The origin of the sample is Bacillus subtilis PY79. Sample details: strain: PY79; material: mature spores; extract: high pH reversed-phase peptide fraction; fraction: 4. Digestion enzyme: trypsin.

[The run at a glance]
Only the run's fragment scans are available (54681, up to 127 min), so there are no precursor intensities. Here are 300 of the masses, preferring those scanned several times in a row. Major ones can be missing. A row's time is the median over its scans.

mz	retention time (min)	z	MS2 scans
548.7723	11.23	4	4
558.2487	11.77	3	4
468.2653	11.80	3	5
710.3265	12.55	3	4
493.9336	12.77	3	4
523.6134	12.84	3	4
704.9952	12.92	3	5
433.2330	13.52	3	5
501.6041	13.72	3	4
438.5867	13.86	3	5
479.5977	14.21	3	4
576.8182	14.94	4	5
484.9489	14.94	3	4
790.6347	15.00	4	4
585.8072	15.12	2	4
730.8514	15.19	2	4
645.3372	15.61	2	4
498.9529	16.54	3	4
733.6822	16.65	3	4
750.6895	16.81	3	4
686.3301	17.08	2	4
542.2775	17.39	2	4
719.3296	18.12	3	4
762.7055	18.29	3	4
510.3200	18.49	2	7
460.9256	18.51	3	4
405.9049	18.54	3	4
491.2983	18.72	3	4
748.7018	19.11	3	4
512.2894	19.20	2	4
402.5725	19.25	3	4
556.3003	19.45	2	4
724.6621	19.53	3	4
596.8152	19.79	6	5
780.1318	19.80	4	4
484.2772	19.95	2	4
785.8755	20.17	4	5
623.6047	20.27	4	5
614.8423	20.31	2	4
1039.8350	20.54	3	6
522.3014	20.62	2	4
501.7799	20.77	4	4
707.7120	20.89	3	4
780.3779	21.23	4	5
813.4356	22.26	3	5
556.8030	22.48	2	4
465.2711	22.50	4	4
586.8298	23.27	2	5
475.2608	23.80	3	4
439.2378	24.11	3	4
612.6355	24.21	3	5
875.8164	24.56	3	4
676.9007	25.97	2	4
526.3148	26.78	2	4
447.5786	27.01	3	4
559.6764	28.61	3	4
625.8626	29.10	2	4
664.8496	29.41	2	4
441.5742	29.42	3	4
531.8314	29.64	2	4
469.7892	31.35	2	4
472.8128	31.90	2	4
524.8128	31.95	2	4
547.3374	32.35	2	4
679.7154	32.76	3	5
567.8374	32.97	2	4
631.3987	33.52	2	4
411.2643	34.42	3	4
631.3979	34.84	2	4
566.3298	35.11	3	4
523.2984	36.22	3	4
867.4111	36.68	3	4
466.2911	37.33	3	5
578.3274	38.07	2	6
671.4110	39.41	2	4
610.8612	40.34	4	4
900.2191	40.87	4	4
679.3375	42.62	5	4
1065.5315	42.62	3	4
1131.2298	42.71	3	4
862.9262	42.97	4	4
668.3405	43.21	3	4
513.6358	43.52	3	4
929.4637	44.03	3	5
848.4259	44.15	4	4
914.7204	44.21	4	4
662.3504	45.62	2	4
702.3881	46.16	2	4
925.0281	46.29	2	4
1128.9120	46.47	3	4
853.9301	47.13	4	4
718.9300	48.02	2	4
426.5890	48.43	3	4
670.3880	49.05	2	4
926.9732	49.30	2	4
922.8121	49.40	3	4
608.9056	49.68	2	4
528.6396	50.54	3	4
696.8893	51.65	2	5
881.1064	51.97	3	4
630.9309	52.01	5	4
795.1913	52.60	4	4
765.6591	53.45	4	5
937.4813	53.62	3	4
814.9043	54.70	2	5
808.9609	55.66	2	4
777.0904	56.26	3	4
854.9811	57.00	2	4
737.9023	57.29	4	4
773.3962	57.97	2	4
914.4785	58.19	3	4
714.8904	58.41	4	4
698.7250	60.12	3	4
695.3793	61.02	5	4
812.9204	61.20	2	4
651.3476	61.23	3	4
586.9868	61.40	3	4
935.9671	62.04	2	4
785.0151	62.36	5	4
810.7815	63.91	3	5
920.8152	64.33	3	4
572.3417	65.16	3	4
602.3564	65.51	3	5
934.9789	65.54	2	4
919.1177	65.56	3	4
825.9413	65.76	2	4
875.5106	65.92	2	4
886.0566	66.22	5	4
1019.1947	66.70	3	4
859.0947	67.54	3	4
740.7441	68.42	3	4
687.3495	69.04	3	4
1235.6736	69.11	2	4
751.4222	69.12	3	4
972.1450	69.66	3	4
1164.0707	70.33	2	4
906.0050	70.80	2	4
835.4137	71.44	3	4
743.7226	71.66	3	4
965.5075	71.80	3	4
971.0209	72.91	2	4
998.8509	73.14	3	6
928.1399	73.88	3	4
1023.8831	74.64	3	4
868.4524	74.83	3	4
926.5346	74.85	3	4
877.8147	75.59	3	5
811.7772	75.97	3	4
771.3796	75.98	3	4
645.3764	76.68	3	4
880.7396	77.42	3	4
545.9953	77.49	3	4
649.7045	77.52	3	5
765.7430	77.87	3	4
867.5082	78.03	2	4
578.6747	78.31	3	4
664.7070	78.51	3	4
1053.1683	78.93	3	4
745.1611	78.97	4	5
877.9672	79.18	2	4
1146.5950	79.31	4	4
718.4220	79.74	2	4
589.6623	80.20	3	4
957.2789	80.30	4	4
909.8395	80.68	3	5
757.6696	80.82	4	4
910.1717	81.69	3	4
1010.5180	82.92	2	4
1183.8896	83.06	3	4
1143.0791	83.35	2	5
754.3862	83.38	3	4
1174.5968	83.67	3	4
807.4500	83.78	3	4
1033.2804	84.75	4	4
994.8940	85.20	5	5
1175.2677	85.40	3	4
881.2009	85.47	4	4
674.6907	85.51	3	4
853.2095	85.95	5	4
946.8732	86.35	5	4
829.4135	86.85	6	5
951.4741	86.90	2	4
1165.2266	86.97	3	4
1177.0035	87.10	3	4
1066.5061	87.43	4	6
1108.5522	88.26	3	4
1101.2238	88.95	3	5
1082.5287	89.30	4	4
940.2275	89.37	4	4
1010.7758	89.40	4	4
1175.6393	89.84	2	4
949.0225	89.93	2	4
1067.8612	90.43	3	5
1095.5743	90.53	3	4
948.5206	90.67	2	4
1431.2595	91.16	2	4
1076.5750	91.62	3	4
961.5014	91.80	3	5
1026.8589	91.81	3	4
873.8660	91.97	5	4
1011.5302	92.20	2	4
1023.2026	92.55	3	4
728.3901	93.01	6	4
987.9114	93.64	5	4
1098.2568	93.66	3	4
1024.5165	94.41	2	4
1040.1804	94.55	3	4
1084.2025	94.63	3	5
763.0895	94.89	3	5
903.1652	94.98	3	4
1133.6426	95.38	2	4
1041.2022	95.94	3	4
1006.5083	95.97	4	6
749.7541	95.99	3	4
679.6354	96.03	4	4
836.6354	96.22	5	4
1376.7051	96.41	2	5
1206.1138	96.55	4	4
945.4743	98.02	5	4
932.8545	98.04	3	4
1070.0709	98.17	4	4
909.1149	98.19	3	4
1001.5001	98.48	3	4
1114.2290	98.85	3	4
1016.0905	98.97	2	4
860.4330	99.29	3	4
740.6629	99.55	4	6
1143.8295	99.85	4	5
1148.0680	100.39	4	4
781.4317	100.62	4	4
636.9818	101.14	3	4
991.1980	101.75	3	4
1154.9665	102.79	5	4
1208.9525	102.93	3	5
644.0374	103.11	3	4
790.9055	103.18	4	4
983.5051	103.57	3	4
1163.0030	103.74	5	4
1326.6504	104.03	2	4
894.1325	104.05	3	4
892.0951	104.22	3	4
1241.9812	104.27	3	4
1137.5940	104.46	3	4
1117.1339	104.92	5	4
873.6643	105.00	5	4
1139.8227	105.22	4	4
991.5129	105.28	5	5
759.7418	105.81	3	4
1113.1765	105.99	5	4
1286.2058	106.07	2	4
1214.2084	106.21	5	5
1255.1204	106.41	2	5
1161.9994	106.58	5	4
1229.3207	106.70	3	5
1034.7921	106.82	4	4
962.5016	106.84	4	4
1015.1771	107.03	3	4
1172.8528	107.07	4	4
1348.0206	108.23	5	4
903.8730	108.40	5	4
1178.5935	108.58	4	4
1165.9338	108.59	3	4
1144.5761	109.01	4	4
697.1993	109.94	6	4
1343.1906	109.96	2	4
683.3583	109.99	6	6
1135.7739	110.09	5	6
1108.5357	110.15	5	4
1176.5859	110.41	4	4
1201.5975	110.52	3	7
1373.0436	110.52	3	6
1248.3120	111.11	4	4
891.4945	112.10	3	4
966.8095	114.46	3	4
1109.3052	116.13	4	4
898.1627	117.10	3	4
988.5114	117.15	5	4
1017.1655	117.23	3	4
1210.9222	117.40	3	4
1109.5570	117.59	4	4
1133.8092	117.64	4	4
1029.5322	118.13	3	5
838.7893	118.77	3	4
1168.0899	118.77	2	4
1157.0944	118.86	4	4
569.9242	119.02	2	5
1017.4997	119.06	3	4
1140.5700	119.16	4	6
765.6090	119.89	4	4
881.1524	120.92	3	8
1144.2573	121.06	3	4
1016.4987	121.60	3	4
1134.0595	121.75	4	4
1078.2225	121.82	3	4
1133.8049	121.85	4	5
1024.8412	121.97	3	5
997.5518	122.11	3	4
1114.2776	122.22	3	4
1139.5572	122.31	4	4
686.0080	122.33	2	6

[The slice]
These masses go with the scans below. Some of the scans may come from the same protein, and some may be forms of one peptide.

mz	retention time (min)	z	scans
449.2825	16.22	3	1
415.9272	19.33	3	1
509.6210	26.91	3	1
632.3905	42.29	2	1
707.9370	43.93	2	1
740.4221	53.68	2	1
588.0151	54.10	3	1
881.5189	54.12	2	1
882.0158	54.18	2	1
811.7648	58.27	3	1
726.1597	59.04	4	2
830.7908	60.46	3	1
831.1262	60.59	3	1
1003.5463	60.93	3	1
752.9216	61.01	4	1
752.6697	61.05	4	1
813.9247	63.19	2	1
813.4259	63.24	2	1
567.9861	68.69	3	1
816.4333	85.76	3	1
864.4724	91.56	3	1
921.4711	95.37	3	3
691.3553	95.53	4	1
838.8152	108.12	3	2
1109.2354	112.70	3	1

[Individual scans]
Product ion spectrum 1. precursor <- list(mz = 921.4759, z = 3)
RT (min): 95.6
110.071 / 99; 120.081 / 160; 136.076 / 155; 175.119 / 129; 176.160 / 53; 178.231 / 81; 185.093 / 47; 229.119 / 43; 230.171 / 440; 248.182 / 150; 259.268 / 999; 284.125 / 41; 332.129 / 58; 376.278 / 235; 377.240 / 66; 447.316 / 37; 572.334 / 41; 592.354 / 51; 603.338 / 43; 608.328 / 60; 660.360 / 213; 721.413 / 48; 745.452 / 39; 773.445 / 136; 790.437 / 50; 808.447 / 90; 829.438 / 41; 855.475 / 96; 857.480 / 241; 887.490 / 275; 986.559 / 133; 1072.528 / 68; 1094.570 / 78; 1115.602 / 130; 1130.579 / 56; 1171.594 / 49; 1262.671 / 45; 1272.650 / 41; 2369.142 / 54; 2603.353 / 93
Peak annotations: {"175.119": "y1", "572.334": "y4", "829.438": "y6", "1072.528": "y8", "1171.594": "y9", "1272.650": "y10", "377.240": "b1", "603.338": "b3", "660.360": "b4", "773.445": "b5", "887.490": "b6", "986.559": "b7", "1115.602": "b8", "1262.671": "b9", "2369.142": "y20-17", "745.452": "a5", "284.125": "internal-PEG", "110.071": "Imm-H", "120.081": "Imm-F", "230.171": "whole tag"}
Potential peptides:
  (tmt)-FPEGINVEFVETVNEQELHFR | 0.99

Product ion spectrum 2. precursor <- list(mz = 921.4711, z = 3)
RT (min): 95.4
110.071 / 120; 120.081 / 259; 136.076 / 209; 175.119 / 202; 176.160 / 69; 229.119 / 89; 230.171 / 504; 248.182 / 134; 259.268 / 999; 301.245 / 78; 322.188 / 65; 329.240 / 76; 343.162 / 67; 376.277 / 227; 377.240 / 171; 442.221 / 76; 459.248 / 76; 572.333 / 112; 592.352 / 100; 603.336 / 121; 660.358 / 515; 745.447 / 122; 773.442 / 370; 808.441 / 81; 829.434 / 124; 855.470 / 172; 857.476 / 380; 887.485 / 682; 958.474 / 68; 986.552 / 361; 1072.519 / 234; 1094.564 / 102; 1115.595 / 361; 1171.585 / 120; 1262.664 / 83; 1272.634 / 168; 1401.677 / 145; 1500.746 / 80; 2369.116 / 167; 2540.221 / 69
Same precursor as scan 1 and at about the same time. The peaks in common include scan 1's b8, b9, y1, y4, y6, y8, y9 and y10.
Peak annotations: {"175.119": "y1", "322.188": "y2", "459.248": "y3", "572.333": "y4", "829.434": "y6", "958.474": "y7", "1072.519": "y8", "1171.585": "y9", "1272.634": "y10", "1401.677": "y11", "1500.746": "y12", "377.240": "b1", "603.336": "b3", "660.358": "b4", "773.442": "b5", "887.485": "b6", "986.552": "b7", "1115.595": "b8", "1262.664": "b9", "442.221": "y3-17", "745.447": "a5", "229.119": "internal-VE", "343.162": "internal-NVE", "110.071": "Imm-H", "120.081": "Imm-F", "230.171": "whole tag"}
Potential peptides:
  (tmt)-FPEGINVEFVETVNEQELHFR | 0.99

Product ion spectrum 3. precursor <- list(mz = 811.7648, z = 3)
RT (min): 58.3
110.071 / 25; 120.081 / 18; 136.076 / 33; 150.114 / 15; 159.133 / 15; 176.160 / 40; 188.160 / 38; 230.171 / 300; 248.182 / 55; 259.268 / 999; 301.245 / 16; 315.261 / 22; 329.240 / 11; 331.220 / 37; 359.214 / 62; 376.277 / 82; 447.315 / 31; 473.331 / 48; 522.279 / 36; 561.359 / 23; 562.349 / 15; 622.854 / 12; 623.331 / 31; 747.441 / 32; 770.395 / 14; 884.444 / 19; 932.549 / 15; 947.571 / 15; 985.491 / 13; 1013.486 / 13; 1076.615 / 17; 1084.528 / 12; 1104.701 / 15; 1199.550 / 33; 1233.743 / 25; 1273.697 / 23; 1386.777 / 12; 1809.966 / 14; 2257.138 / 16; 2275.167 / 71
Peak annotations: {"376.277": "y1", "447.315": "y2", "561.359": "y3", "747.441": "y4", "1104.701": "y5", "1233.743": "y6", "1809.966": "y11", "359.214": "b1", "522.279": "b2", "623.331": "b3", "770.395": "b4", "884.444": "b5", "1013.486": "b6", "1084.528": "b7", "1199.550": "b8", "331.220": "a1", "985.491": "a6", "120.081": "Imm-F", "136.076": "Imm-Y", "230.171": "whole tag"}
Potential peptides:
  (tmt)-EYTFNEADEK(tmt)WNAK(tmt) at M+1 | 0.99

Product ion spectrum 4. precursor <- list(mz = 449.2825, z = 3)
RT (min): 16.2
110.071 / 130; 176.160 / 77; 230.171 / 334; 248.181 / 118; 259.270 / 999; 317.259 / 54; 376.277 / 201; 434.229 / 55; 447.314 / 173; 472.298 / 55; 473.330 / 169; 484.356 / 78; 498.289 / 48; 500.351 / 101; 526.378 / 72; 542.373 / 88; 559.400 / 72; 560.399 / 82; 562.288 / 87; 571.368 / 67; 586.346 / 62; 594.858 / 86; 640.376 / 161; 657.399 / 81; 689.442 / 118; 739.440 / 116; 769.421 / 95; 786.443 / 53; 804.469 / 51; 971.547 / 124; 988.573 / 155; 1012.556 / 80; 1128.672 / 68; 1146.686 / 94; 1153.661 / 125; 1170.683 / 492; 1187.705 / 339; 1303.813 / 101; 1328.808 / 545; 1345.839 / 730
Peak annotations: {"376.277": "y1", "447.314": "y2", "560.399": "y3", "689.442": "y4", "804.469": "y5", "542.373": "b2", "657.399": "b3", "786.443": "b4", "640.376": "b3-17", "769.421": "b4-17", "1345.839": "precursor", "230.171": "whole tag"}
Potential peptides:
  (tmt)-RRDELAK(tmt) | 0.99

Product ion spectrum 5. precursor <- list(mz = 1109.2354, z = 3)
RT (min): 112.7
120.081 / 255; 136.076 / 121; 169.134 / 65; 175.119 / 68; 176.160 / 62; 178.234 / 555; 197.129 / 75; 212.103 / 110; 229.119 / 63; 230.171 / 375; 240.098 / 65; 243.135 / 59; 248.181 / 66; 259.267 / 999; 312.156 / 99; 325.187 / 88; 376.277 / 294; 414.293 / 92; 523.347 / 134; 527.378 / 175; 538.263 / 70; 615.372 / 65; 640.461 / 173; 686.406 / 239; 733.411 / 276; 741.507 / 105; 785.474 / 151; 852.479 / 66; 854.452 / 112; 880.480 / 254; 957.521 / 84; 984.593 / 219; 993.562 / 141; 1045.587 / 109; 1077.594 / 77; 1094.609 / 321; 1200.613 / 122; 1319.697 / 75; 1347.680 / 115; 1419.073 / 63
Peak annotations: {"376.277": "y1", "523.347": "y2", "854.452": "y5", "733.411": "b4", "880.480": "b5", "993.562": "b6", "1094.609": "b7", "1077.594": "b7-17", "852.479": "a5", "312.156": "internal-PVD", "120.081": "Imm-F", "136.076": "Imm-Y", "230.171": "whole tag"}
Potential peptides:
  (tmt)-FNIEFITPVDGAFLEYEQQSEN(deam)FK(tmt) at M+1 | 0.60
  (tmt)-FNIEFITPVDGAFLEYEQQSENFK(tmt) at M+2 | 0.30
The 1 Da shift has two readings: isotope or deamidation.

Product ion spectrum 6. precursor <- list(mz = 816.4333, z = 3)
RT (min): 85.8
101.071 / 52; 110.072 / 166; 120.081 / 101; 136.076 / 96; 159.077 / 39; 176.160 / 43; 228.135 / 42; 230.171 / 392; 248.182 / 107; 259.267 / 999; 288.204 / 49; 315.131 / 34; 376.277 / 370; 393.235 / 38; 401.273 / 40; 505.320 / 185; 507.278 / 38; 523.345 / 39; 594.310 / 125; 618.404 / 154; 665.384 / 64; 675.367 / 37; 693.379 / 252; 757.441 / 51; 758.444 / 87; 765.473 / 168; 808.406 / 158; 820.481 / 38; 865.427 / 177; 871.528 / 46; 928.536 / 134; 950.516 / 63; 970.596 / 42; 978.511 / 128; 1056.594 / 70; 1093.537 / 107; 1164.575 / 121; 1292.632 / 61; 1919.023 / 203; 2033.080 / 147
Peak annotations: none made
Potential peptides: unassigned

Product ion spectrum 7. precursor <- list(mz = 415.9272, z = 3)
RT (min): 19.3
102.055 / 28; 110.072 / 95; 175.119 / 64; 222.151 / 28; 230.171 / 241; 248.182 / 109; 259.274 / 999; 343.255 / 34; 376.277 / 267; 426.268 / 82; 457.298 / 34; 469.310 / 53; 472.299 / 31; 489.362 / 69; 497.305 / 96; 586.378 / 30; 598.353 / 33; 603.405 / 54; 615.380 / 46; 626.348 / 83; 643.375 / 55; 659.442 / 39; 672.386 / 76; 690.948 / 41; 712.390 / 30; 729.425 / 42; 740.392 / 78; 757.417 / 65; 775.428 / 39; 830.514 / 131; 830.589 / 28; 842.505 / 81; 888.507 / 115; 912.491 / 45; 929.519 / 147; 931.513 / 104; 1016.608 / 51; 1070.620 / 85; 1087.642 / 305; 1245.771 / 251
Peak annotations: {"376.277": "y1", "489.362": "y2", "603.405": "y3", "222.151": "b2^2", "643.375": "b4", "757.417": "b5", "586.378": "y3-17", "426.268": "b2-17", "497.305": "b3-17", "626.348": "b4-17", "740.392": "b5-17", "615.380": "a4", "729.425": "a5", "1245.771": "precursor", "102.055": "Imm-E", "230.171": "whole tag"}
Potential peptides:
  (tmt)-GRAENLK(tmt) | 0.99

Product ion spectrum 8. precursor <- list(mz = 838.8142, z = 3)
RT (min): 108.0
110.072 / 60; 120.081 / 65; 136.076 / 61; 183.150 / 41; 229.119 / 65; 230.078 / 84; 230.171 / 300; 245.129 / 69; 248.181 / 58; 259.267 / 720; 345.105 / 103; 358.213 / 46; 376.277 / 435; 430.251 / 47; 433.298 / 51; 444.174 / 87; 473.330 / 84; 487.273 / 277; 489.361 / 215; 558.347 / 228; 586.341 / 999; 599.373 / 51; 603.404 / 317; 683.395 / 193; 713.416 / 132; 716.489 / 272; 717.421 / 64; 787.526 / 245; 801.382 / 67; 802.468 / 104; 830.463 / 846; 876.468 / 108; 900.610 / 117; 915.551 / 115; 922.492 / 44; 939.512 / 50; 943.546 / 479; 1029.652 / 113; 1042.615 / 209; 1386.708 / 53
Peak annotations: {"376.277": "y1", "489.361": "y2", "603.404": "y3", "716.489": "y4", "787.526": "y5", "900.610": "y6", "1029.652": "y7", "430.251": "b2", "487.273": "b3", "586.341": "b4", "683.395": "b5", "830.463": "b6", "943.546": "b7", "1042.615": "b8", "1386.708": "b11", "558.347": "a4", "802.468": "a6", "915.551": "a7", "229.119": "internal-VE", "230.078": "internal-ND", "245.129": "internal-PF", "345.105": "internal-NDD", "358.213": "internal-PFI", "444.174": "internal-VNDD", "120.081": "Imm-F", "230.171": "whole tag"}
Potential peptides:
  (tmt)-EAGVPFIVNDDVELALNLK(tmt) | 0.99

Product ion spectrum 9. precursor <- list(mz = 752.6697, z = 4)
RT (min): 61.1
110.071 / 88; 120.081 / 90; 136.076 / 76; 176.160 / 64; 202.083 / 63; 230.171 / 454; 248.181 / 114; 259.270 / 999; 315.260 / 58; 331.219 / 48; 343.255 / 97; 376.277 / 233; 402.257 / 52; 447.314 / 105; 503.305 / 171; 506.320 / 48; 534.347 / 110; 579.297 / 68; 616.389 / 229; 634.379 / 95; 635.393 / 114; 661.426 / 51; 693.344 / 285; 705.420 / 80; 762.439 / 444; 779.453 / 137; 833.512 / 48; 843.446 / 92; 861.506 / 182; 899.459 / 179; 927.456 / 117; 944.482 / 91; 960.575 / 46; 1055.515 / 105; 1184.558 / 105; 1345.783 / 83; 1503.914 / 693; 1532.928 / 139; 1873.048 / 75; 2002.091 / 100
Peak annotations: {"376.277": "y1", "447.314": "y2", "534.347": "y3", "635.393": "y4", "343.255": "b1", "506.320": "b2", "634.379": "b4", "705.420": "b5", "762.439": "b6", "861.506": "b7", "960.575": "b8", "1532.928": "b12", "315.260": "a1", "833.512": "a7", "136.076": "Imm-Y", "230.171": "whole tag"}
Potential peptides:
  (tmt)-LYAGAGVVAGSK(tmt)PEDELQETSAK(tmt) | 0.99

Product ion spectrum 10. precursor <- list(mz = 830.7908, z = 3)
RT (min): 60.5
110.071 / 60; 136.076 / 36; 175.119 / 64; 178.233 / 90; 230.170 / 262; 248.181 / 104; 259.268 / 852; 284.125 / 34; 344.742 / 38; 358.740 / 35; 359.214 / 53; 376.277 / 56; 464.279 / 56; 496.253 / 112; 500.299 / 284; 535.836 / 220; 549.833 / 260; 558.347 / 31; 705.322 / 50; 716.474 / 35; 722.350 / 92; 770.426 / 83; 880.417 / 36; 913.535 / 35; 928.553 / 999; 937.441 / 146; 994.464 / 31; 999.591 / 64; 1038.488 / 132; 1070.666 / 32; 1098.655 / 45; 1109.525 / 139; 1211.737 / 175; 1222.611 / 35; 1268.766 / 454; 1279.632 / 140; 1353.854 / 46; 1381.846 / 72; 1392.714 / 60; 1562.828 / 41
Peak annotations: {"175.119": "y1", "496.253": "y4", "722.350": "y6", "880.417": "y8", "937.441": "y9", "1038.488": "y10", "1109.525": "y11", "1222.611": "y12", "1279.632": "y13", "1392.714": "y14", "1562.828": "y16", "359.214": "b1", "716.474": "b2", "358.740": "b2^2", "928.553": "b4", "999.591": "b5", "500.299": "b5^2", "1098.655": "b6", "549.833": "b6^2", "1211.737": "b7", "1268.766": "b8", "1381.846": "b9", "705.322": "y6-17", "1070.666": "a6", "1353.854": "a9", "284.125": "internal-PDA", "136.076": "Imm-Y", "230.170": "whole tag"}
Potential peptides:
  (tmt)-EK(tmt)PDAVLGLATGGTPEGTYR | 0.99

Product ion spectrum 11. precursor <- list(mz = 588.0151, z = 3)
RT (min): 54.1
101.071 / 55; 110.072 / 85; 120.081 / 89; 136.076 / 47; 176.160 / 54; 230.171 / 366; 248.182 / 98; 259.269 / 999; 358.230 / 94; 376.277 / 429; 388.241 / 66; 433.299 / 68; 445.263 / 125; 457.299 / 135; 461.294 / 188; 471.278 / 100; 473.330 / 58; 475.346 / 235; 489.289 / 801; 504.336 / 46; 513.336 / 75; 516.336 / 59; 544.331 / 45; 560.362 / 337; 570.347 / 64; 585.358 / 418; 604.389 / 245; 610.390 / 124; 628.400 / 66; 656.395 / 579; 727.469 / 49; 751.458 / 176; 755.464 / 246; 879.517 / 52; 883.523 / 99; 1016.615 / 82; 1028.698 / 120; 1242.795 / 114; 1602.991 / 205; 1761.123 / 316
Peak annotations: {"376.277": "y1", "475.346": "y2", "604.389": "y3", "751.458": "y4", "879.517": "y5", "358.230": "b1", "457.299": "b2", "585.358": "b3", "656.395": "b4", "755.464": "b5", "883.523": "b6", "628.400": "a4", "727.469": "a5", "101.071": "Imm-Q", "120.081": "Imm-F", "230.171": "whole tag"}
Potential peptides:
  (tmt)-QVQAVQQFEVK(tmt) | 0.99

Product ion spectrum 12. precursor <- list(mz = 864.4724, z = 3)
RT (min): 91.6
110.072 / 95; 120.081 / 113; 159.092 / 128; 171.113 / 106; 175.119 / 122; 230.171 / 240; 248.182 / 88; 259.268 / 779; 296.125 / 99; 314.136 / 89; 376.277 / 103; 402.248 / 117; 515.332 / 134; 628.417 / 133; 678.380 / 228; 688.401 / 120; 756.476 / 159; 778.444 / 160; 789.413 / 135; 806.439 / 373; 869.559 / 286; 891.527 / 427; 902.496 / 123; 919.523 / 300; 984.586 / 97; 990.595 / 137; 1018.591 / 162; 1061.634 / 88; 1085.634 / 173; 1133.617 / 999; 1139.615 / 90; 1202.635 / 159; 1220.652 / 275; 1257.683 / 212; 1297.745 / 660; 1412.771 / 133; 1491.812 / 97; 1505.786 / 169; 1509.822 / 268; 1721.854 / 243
Peak annotations: {"175.119": "y1", "402.248": "y4", "515.332": "y5", "628.417": "y6", "756.476": "y7", "869.559": "y8", "984.586": "y9", "1085.634": "y10", "1257.683": "y12", "678.380": "b3", "806.439": "b4", "919.523": "b5", "1018.591": "b6", "1133.617": "b7", "1220.652": "b8", "1505.786": "b11", "1721.854": "b13", "789.413": "b4-17", "902.496": "b5-17", "1202.635": "b8-18", "778.444": "a4", "891.527": "a5", "990.595": "a6", "171.113": "internal-LG", "230.171": "whole tag"}
Potential peptides:
  (tmt)-RYEQLVDSLGDTDIQLLGIGR at M+1 | 0.99

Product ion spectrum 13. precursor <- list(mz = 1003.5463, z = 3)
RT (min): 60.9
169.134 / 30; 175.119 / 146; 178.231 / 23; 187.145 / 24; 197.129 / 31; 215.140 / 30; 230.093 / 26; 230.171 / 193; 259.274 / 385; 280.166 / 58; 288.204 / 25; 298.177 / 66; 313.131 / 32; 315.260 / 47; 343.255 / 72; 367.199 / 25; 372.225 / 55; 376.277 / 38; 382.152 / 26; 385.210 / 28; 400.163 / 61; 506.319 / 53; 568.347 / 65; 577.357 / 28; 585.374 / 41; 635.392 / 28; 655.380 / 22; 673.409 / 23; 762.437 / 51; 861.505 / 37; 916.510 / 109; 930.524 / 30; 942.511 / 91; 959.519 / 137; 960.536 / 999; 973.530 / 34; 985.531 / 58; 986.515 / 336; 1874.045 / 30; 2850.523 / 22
Peak annotations: {"376.277": "y1", "635.392": "y4", "343.255": "b1", "506.319": "b2", "577.357": "b3", "762.437": "b6", "861.505": "b7", "1874.045": "b15", "315.260": "a1", "230.171": "whole tag"}
Potential peptides:
  (tmt)-LYAGAGVVAGSK(tmt)PEDELQ(deam)ETSAK(tmt) | 0.45
  (tmt)-LYAGAGVVAGSK(tmt)PEDELQETSAK(tmt) at M+1 | 0.40
  anything else | 0.15
The 1 Da shift has two readings: isotope or deamidation.

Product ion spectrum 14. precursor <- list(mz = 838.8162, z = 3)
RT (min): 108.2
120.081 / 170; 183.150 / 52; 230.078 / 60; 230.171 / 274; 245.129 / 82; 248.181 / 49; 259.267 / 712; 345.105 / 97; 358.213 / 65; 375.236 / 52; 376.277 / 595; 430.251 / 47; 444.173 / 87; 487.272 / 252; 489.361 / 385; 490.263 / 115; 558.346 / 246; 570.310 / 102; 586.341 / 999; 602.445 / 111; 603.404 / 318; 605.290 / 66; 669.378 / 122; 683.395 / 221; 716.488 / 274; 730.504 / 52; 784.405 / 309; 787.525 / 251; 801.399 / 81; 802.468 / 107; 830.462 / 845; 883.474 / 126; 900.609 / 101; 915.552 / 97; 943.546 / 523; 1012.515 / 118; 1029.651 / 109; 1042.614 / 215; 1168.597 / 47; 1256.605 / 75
Same precursor as scan 8 and at about the same time. Recurring here: scan 8's b8, y1, y2, y3, y4, y5, y6 and y7.
Peak annotations: {"376.277": "y1", "489.361": "y2", "603.404": "y3", "716.488": "y4", "787.525": "y5", "900.609": "y6", "1029.651": "y7", "430.251": "b2", "487.272": "b3", "586.341": "b4", "683.395": "b5", "830.462": "b6", "943.546": "b7", "1042.614": "b8", "558.346": "a4", "802.468": "a6", "915.552": "a7", "230.078": "internal-ND", "245.129": "internal-PF", "345.105": "internal-NDD", "358.213": "internal-PFI", "444.173": "internal-VNDD", "120.081": "Imm-F", "230.171": "whole tag"}
Potential peptides:
  (tmt)-EAGVPFIVNDDVELALNLK(tmt) | 0.99

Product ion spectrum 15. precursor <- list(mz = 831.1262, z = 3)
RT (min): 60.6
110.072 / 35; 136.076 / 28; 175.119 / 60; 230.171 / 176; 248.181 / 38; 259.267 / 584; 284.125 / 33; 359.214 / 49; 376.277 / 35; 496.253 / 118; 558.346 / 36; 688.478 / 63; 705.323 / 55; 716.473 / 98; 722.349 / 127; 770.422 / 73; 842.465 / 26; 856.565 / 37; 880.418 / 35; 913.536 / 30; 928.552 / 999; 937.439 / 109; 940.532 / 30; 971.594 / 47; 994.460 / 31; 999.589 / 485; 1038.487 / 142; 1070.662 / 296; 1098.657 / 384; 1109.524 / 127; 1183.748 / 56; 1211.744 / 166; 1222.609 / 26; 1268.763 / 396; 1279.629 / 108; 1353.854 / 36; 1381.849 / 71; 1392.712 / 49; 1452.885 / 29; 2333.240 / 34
Peak annotations: {"175.119": "y1", "496.253": "y4", "722.349": "y6", "880.418": "y8", "937.439": "y9", "1038.487": "y10", "1109.524": "y11", "1222.609": "y12", "1279.629": "y13", "1392.712": "y14", "359.214": "b1", "716.473": "b2", "928.552": "b4", "999.589": "b5", "1098.657": "b6", "1211.744": "b7", "1268.763": "b8", "1381.849": "b9", "1452.885": "b10", "705.323": "y6-17", "688.478": "a2", "971.594": "a5", "1070.662": "a6", "1183.748": "a7", "1353.854": "a9", "284.125": "internal-PDA", "136.076": "Imm-Y", "230.171": "whole tag"}
Potential peptides:
  (tmt)-EK(tmt)PDAVLGLATGGTPEGTYR at M+1 | 0.99

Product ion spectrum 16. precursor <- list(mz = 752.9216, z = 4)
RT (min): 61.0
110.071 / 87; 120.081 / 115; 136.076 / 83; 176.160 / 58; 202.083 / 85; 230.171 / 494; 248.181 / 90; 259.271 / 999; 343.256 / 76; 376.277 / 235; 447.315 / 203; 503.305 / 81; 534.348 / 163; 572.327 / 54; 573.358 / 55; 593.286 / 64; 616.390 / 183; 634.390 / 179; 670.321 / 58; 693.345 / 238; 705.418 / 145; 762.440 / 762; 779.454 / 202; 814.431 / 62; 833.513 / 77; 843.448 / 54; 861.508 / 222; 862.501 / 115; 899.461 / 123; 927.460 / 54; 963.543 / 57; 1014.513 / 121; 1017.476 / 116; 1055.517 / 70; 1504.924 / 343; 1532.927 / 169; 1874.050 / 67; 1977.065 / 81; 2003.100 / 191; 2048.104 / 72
Peak annotations: {"376.277": "y1", "447.315": "y2", "534.348": "y3", "1977.065": "y14", "2048.104": "y15", "343.256": "b1", "705.418": "b5", "762.440": "b6", "861.508": "b7", "1532.927": "b12", "1874.050": "b15", "2003.100": "b16", "833.513": "a7", "1504.924": "a12", "573.358": "internal-AGSK(tmt)", "136.076": "Imm-Y", "230.171": "whole tag"}
Potential peptides:
  (tmt)-LYAGAGVVAGSK(tmt)PEDELQETSAK(tmt) at M+1 | 0.99

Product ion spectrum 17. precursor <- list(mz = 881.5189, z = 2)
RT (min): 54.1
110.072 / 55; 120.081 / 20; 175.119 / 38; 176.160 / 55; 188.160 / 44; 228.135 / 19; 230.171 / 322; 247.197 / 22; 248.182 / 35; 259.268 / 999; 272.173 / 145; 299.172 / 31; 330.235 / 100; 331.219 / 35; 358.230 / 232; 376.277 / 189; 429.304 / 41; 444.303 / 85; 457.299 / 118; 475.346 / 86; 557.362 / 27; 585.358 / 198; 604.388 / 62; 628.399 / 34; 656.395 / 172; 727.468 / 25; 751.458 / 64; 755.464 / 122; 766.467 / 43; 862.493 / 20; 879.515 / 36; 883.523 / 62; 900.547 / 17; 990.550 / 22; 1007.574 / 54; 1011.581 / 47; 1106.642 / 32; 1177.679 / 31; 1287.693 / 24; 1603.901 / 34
Same neutral mass as scan 11, at another charge and at about the same time. The peaks in common include that scan's b4, b5, b6, y1, y2, y3, y4 and y5.
Peak annotations: {"376.277": "y1", "475.346": "y2", "604.388": "y3", "751.458": "y4", "879.515": "y5", "1007.574": "y6", "1106.642": "y7", "1177.679": "y8", "358.230": "b1", "457.299": "b2", "585.358": "b3", "656.395": "b4", "755.464": "b5", "883.523": "b6", "1011.581": "b7", "1287.693": "b9", "862.493": "y5-17", "990.550": "y6-17", "330.235": "a1", "429.304": "a2", "557.362": "a3", "628.399": "a4", "727.468": "a5", "228.135": "internal-VQ", "299.172": "internal-VQA", "120.081": "Imm-F", "230.171": "whole tag"}
Potential peptides:
  (tmt)-QVQAVQQFEVK(tmt) | 0.99

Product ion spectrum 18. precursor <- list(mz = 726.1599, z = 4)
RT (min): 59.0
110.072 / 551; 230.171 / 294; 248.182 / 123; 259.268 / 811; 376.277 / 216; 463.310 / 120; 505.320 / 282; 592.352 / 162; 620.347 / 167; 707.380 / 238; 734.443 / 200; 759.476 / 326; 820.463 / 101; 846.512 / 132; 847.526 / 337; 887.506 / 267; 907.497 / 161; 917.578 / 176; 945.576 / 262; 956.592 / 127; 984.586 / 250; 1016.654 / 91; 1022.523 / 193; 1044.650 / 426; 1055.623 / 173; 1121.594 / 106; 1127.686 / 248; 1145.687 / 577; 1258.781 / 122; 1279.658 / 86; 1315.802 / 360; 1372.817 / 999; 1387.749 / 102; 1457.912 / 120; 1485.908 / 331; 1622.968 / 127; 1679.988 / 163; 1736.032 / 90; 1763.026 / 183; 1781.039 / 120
Peak annotations: {"376.277": "y1", "463.310": "y2", "592.352": "y3", "707.380": "y4", "820.463": "y5", "907.497": "y6", "1022.523": "y7", "1121.594": "y8", "1279.658": "y10", "759.476": "b3", "846.512": "b4", "945.576": "b5", "1044.650": "b6", "1145.687": "b7", "1258.781": "b8", "1315.802": "b9", "1372.817": "b10", "1485.908": "b11", "1622.968": "b12", "1679.988": "b13", "1781.039": "b14", "1127.686": "b7-18", "1763.026": "b14-18", "917.578": "a5", "1016.654": "a6", "1457.912": "a11", "110.072": "Imm-H", "230.171": "whole tag"}
Potential peptides:
  (tmt)-K(tmt)GDSVVTIGGLHGTVDSIDESK(tmt) | 0.99

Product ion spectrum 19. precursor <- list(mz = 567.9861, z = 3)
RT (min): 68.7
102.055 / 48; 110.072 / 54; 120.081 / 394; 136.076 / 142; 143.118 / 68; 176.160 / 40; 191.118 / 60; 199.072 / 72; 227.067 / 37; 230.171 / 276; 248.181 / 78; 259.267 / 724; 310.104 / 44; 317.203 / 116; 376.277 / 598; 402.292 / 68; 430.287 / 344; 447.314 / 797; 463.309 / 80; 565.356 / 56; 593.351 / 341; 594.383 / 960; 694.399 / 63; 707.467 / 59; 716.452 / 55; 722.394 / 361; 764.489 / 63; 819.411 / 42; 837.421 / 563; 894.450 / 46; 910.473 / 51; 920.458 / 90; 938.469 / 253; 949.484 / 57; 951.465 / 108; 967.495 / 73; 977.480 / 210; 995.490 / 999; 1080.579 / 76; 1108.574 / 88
Peak annotations: {"376.277": "y1", "447.314": "y2", "594.383": "y3", "707.467": "y4", "764.489": "y5", "317.203": "b1", "430.287": "b2", "593.351": "b3", "722.394": "b4", "837.421": "b5", "938.469": "b6", "995.490": "b7", "1108.574": "b8", "819.411": "b5-18", "920.458": "b6-18", "977.480": "b7-18", "402.292": "a2", "565.356": "a3", "694.399": "a4", "910.473": "a6", "967.495": "a7", "1080.579": "a8", "102.055": "Imm-E", "120.081": "Imm-F", "136.076": "Imm-Y", "230.171": "whole tag"}
Potential peptides:
  (tmt)-SIYEDTGIFAK(tmt) | 0.99

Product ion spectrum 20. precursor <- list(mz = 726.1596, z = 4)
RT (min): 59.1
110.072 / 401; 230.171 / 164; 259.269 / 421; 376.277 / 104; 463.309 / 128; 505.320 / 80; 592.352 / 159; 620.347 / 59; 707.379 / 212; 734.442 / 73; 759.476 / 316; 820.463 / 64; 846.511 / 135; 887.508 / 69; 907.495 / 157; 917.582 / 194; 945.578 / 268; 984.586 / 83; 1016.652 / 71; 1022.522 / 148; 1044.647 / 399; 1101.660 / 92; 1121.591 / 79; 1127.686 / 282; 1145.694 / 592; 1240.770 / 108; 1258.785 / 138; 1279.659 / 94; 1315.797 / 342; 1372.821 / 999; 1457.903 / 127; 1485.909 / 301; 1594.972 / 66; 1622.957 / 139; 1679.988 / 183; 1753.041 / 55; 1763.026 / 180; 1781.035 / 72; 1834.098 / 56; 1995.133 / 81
Same precursor as scan 18 and at about the same time. Recurring here: that scan's y2, y3, y4, y5, y6, y7, y8 and y10.
Peak annotations: {"376.277": "y1", "463.309": "y2", "592.352": "y3", "707.379": "y4", "820.463": "y5", "907.495": "y6", "1022.522": "y7", "1121.591": "y8", "1279.659": "y10", "759.476": "b3", "846.511": "b4", "945.578": "b5", "1044.647": "b6", "1145.694": "b7", "1258.785": "b8", "1315.797": "b9", "1372.821": "b10", "1485.909": "b11", "1622.957": "b12", "1679.988": "b13", "1781.035": "b14", "1995.133": "b16", "1127.686": "b7-18", "1240.770": "b8-18", "1763.026": "b14-18", "917.582": "a5", "1016.652": "a6", "1457.903": "a11", "1594.972": "a12", "1753.041": "a14", "110.072": "Imm-H", "230.171": "whole tag"}
Potential peptides:
  (tmt)-K(tmt)GDSVVTIGGLHGTVDSIDESK(tmt) | 0.99

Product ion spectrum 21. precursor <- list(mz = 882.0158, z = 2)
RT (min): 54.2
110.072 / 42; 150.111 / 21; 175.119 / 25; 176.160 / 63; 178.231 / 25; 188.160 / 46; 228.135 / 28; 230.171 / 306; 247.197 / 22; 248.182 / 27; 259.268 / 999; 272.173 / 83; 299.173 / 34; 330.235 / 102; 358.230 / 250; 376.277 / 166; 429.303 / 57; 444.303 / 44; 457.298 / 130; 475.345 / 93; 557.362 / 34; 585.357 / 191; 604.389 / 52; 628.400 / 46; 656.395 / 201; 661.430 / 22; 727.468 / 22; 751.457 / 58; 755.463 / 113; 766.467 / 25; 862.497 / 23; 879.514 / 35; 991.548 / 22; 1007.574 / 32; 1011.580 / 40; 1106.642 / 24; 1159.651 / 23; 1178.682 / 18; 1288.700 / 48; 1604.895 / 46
Peak annotations: {"376.277": "y1", "475.345": "y2", "604.389": "y3", "751.457": "y4", "879.514": "y5", "1007.574": "y6", "1106.642": "y7", "358.230": "b1", "457.298": "b2", "585.357": "b3", "656.395": "b4", "755.463": "b5", "1011.580": "b7", "862.497": "y5-17", "330.235": "a1", "429.303": "a2", "557.362": "a3", "628.400": "a4", "727.468": "a5", "228.135": "internal-VQ", "299.173": "internal-VQA", "230.171": "whole tag"}
Potential peptides:
  (tmt)-QVQAVQQFEVK(tmt) at M+1 | 0.99

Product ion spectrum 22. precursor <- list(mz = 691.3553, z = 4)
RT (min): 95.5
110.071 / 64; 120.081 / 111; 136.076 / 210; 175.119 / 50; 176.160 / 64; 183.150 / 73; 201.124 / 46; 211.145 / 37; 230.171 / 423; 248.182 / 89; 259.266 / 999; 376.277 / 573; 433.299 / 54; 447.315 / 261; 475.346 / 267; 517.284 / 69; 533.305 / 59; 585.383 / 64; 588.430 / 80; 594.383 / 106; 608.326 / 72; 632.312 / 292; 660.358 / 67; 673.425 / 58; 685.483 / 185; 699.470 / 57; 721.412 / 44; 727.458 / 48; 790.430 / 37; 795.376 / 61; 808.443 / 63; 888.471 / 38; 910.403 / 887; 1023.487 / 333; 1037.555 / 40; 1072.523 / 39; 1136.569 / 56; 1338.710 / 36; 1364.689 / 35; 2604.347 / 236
The same neutral mass as scan 2, at another charge and at about the same time. The peaks in common include that scan's b4, y1 and y8.
Peak annotations: {"175.119": "y1", "1072.523": "y8", "660.358": "b4", "1136.569": "y19-17^2", "110.071": "Imm-H", "120.081": "Imm-F", "230.171": "whole tag"}
Potential peptides:
  (tmt)-FPEGINVEFVETVNEQELHFR | 0.60
  anything else | 0.40

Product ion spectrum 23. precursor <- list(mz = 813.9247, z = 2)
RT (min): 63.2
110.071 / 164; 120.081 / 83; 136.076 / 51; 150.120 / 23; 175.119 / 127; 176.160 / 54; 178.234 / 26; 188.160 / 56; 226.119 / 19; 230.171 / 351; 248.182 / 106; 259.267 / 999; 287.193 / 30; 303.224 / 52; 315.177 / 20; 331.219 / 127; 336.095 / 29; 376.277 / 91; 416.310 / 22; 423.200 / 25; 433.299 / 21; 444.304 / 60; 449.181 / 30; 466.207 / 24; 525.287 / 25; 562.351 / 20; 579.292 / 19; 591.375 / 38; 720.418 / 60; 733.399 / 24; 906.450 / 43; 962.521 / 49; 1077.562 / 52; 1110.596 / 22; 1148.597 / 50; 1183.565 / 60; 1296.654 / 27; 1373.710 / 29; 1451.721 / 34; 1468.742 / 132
Peak annotations: {"175.119": "y1", "906.450": "y9", "331.219": "b1", "444.304": "b2", "591.375": "b3", "720.418": "b4", "962.521": "b8", "303.224": "a1", "416.310": "a2", "120.081": "Imm-F", "230.171": "whole tag"}
Potential peptides:
  (tmt)-TIFEAGGGFVQDR at M+1 | 0.99

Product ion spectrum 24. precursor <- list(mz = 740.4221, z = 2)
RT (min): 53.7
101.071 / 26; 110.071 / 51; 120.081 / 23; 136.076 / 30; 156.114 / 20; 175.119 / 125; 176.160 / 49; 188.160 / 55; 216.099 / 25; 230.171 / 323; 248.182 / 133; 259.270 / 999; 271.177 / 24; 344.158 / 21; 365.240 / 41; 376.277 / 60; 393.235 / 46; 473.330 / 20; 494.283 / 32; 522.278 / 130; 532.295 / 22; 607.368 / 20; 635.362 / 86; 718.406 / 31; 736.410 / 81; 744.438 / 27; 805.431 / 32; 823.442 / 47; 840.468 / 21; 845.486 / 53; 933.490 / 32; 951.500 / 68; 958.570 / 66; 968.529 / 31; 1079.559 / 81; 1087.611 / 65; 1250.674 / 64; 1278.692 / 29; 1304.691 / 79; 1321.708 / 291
Peak annotations: {"175.119": "y1", "744.438": "y6", "845.486": "y7", "958.570": "y8", "1087.611": "y9", "393.235": "b1", "522.278": "b2", "635.362": "b3", "736.410": "b4", "823.442": "b5", "951.500": "b6", "1079.559": "b7", "271.177": "y2-17", "718.406": "b4-18", "805.431": "b5-18", "933.490": "b6-18", "365.240": "a1", "494.283": "a2", "607.368": "a3", "344.158": "internal-SQQ", "101.071": "Imm-Q", "136.076": "Imm-Y", "230.171": "whole tag"}
Potential peptides:
  (tmt)-YEITSQQLIR | 0.99

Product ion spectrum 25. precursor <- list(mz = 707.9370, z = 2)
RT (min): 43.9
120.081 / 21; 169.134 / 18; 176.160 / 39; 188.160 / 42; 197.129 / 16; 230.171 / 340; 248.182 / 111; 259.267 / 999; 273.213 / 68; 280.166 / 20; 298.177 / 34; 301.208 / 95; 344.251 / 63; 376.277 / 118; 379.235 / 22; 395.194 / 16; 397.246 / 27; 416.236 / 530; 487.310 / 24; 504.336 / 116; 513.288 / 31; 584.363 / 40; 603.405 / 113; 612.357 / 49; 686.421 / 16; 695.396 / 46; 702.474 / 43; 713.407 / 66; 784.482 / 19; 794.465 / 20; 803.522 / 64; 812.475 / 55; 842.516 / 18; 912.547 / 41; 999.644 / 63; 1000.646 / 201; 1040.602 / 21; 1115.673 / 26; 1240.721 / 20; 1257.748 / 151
Peak annotations: {"376.277": "y1", "504.336": "y2", "603.405": "y3", "702.474": "y4", "803.522": "y5", "999.644": "y7", "301.208": "b1", "416.236": "b2", "513.288": "b3", "612.357": "b4", "713.407": "b5", "812.475": "b6", "487.310": "y2-17", "695.396": "b5-18", "794.465": "b6-18", "273.213": "a1", "584.363": "a4", "784.482": "a6", "280.166": "internal-PVT-18", "298.177": "internal-PVT", "397.246": "internal-PVTV", "230.171": "whole tag"}
Potential peptides:
  (tmt)-ADPVTVVQK(tmt) | 0.99

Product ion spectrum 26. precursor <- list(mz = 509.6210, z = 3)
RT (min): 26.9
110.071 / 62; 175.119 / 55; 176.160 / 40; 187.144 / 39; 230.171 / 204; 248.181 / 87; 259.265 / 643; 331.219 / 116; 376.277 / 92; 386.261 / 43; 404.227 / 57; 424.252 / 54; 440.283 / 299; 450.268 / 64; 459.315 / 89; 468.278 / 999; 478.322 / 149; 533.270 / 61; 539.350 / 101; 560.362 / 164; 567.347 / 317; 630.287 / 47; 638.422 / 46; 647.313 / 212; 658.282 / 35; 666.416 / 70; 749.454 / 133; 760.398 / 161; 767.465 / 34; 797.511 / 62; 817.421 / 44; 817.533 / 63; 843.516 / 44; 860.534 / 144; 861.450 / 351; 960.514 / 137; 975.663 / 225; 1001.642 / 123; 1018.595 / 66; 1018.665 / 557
Peak annotations: {"175.119": "y1", "404.227": "y3", "533.270": "y4", "647.313": "y5", "760.398": "y6", "861.450": "y7", "960.514": "y8", "331.219": "b1", "468.278": "b2", "567.347": "b3", "666.416": "b4", "767.465": "b5", "630.287": "y5-17", "450.268": "b2-18", "749.454": "b5-18", "440.283": "a2", "539.350": "a3", "638.422": "a4", "110.071": "Imm-H", "230.171": "whole tag"}
Potential peptides:
  (tmt)-THVVTLNEQTR | 0.99

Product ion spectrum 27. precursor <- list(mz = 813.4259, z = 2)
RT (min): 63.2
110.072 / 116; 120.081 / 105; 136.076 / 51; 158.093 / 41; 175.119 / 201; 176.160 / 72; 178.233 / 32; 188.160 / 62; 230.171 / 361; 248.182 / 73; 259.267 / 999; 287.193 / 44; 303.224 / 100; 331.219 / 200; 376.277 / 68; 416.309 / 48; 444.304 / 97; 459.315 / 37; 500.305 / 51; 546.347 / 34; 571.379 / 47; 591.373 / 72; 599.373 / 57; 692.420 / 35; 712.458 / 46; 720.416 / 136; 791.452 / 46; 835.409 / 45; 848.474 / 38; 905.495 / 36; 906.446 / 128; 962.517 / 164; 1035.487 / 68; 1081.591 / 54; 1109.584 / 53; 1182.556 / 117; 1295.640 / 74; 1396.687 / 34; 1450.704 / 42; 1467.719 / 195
Peak annotations: {"175.119": "y1", "835.409": "y8", "906.446": "y9", "1035.487": "y10", "1182.556": "y11", "1295.640": "y12", "331.219": "b1", "444.304": "b2", "591.373": "b3", "720.416": "b4", "791.452": "b5", "848.474": "b6", "905.495": "b7", "962.517": "b8", "1109.584": "b9", "158.093": "y1-17", "303.224": "a1", "416.309": "a2", "692.420": "a4", "1081.591": "a9", "120.081": "Imm-F", "230.171": "whole tag"}
Potential peptides:
  (tmt)-TIFEAGGGFVQDR | 0.99

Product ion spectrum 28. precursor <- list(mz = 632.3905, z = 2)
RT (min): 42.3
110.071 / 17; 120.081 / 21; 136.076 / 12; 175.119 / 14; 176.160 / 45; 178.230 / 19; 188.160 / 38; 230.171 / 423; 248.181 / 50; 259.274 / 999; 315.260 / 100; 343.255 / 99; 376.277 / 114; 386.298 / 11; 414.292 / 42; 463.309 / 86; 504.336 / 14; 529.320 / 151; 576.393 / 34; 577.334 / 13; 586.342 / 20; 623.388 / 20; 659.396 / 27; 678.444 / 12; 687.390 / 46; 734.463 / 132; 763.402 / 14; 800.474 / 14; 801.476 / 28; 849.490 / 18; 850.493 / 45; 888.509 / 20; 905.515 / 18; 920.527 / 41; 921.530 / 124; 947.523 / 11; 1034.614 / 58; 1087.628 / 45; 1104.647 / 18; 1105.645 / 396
Peak annotations: {"376.277": "y1", "463.309": "y2", "576.393": "y3", "734.463": "y5", "849.490": "y6", "920.527": "y7", "343.255": "b1", "414.292": "b2", "529.320": "b3", "586.342": "b4", "687.390": "b5", "800.474": "b6", "315.260": "a1", "386.298": "a2", "659.396": "a5", "230.171": "whole tag", "801.476": "b6+i", "850.493": "y6+i", "921.530": "y7+i"}
Potential peptides:
  (tmt)-IADGTLSK(tmt) at M+1 | 0.99

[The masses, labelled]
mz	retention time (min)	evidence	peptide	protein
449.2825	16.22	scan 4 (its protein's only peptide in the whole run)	(tmt)-RRDELAK(tmt)	yheB (rests on one peptide)
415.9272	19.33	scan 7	(tmt)-GRAENLK(tmt)	ipi
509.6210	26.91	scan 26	(tmt)-THVVTLNEQTR	nagB
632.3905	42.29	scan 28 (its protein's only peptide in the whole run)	(tmt)-IADGTLSK(tmt) at M+1	dhbC (rests on one peptide)
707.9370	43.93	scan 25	(tmt)-ADPVTVVQK(tmt)	thiE
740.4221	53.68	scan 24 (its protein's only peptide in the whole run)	(tmt)-YEITSQQLIR	spoVID (rests on one peptide)
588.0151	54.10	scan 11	(tmt)-QVQAVQQFEVK(tmt)	ipi
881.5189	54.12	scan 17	(tmt)-QVQAVQQFEVK(tmt)	ipi
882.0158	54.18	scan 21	(tmt)-QVQAVQQFEVK(tmt) at M+1	ipi
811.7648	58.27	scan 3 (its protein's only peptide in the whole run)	(tmt)-EYTFNEADEK(tmt)WNAK(tmt) at M+1	yheB (rests on one peptide)
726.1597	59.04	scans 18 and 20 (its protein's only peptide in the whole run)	(tmt)-K(tmt)GDSVVTIGGLHGTVDSIDESK(tmt)	yrbF (rests on one peptide)
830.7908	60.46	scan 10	(tmt)-EK(tmt)PDAVLGLATGGTPEGTYR	nagB
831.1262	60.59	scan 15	(tmt)-EK(tmt)PDAVLGLATGGTPEGTYR at M+1	nagB
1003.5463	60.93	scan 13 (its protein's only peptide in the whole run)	(tmt)-LYAGAGVVAGSK(tmt)PEDELQ(deam)ETSAK(tmt) (uncertain)	dhbC (rests on one peptide)
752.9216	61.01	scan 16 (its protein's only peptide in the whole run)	(tmt)-LYAGAGVVAGSK(tmt)PEDELQETSAK(tmt) at M+1	dhbC (rests on one peptide)
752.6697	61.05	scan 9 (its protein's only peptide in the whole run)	(tmt)-LYAGAGVVAGSK(tmt)PEDELQETSAK(tmt)	dhbC (rests on one peptide)
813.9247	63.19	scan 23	(tmt)-TIFEAGGGFVQDR at M+1	dck
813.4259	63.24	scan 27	(tmt)-TIFEAGGGFVQDR	dck
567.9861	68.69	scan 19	(tmt)-SIYEDTGIFAK(tmt)	dck
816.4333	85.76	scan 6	not assigned	-
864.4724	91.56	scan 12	(tmt)-RYEQLVDSLGDTDIQLLGIGR at M+1	nagB
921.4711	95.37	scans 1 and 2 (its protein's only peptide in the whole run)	(tmt)-FPEGINVEFVETVNEQELHFR	dapF (rests on one peptide)
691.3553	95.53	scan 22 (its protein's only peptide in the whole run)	(tmt)-FPEGINVEFVETVNEQELHFR (uncertain)	dapF, if the peptide is right (rests on one peptide)
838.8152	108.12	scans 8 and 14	(tmt)-EAGVPFIVNDDVELALNLK(tmt)	thiE
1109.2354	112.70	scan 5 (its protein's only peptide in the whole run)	(tmt)-FNIEFITPVDGAFLEYEQQSEN(deam)FK(tmt) at M+1 (uncertain)	rpoY (rests on one peptide)

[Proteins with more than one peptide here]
- Scans 3 and 4: 2 peptides of UPF0754 membrane protein YheB (yheB, O07543). These scans cover residues 53-59 and 247-260 of its 377 residues.
- Scans 7, 11, 17 and 21: 2 peptides of Intracellular proteinase inhibitor (ipi, P39804). These scans cover residues 102-119 of its 119 residues.
- Scans 8, 14 and 25: 2 peptides of Thiamine-phosphate synthase (thiE, P39594). These scans cover residues 26-34 and 71-89 of its 222 residues.
- Scans 9, 13, 16 and 28: 2 peptides of Isochorismate synthase DhbC (dhbC, P45744). These scans cover residues 138-145 and 363-385 of its 398 residues.
- Scans 10, 12, 15 and 26: 3 peptides of Glucosamine-6-phosphate deaminase 1 (nagB, O35000). These scans cover residues 26-45, 115-135 and 152-162 of its 242 residues.
- Scans 19, 23 and 27: 2 peptides of Deoxyadenosine/deoxycytidine kinase (dck, P37529). These scans cover residues 76-99 of its 217 residues.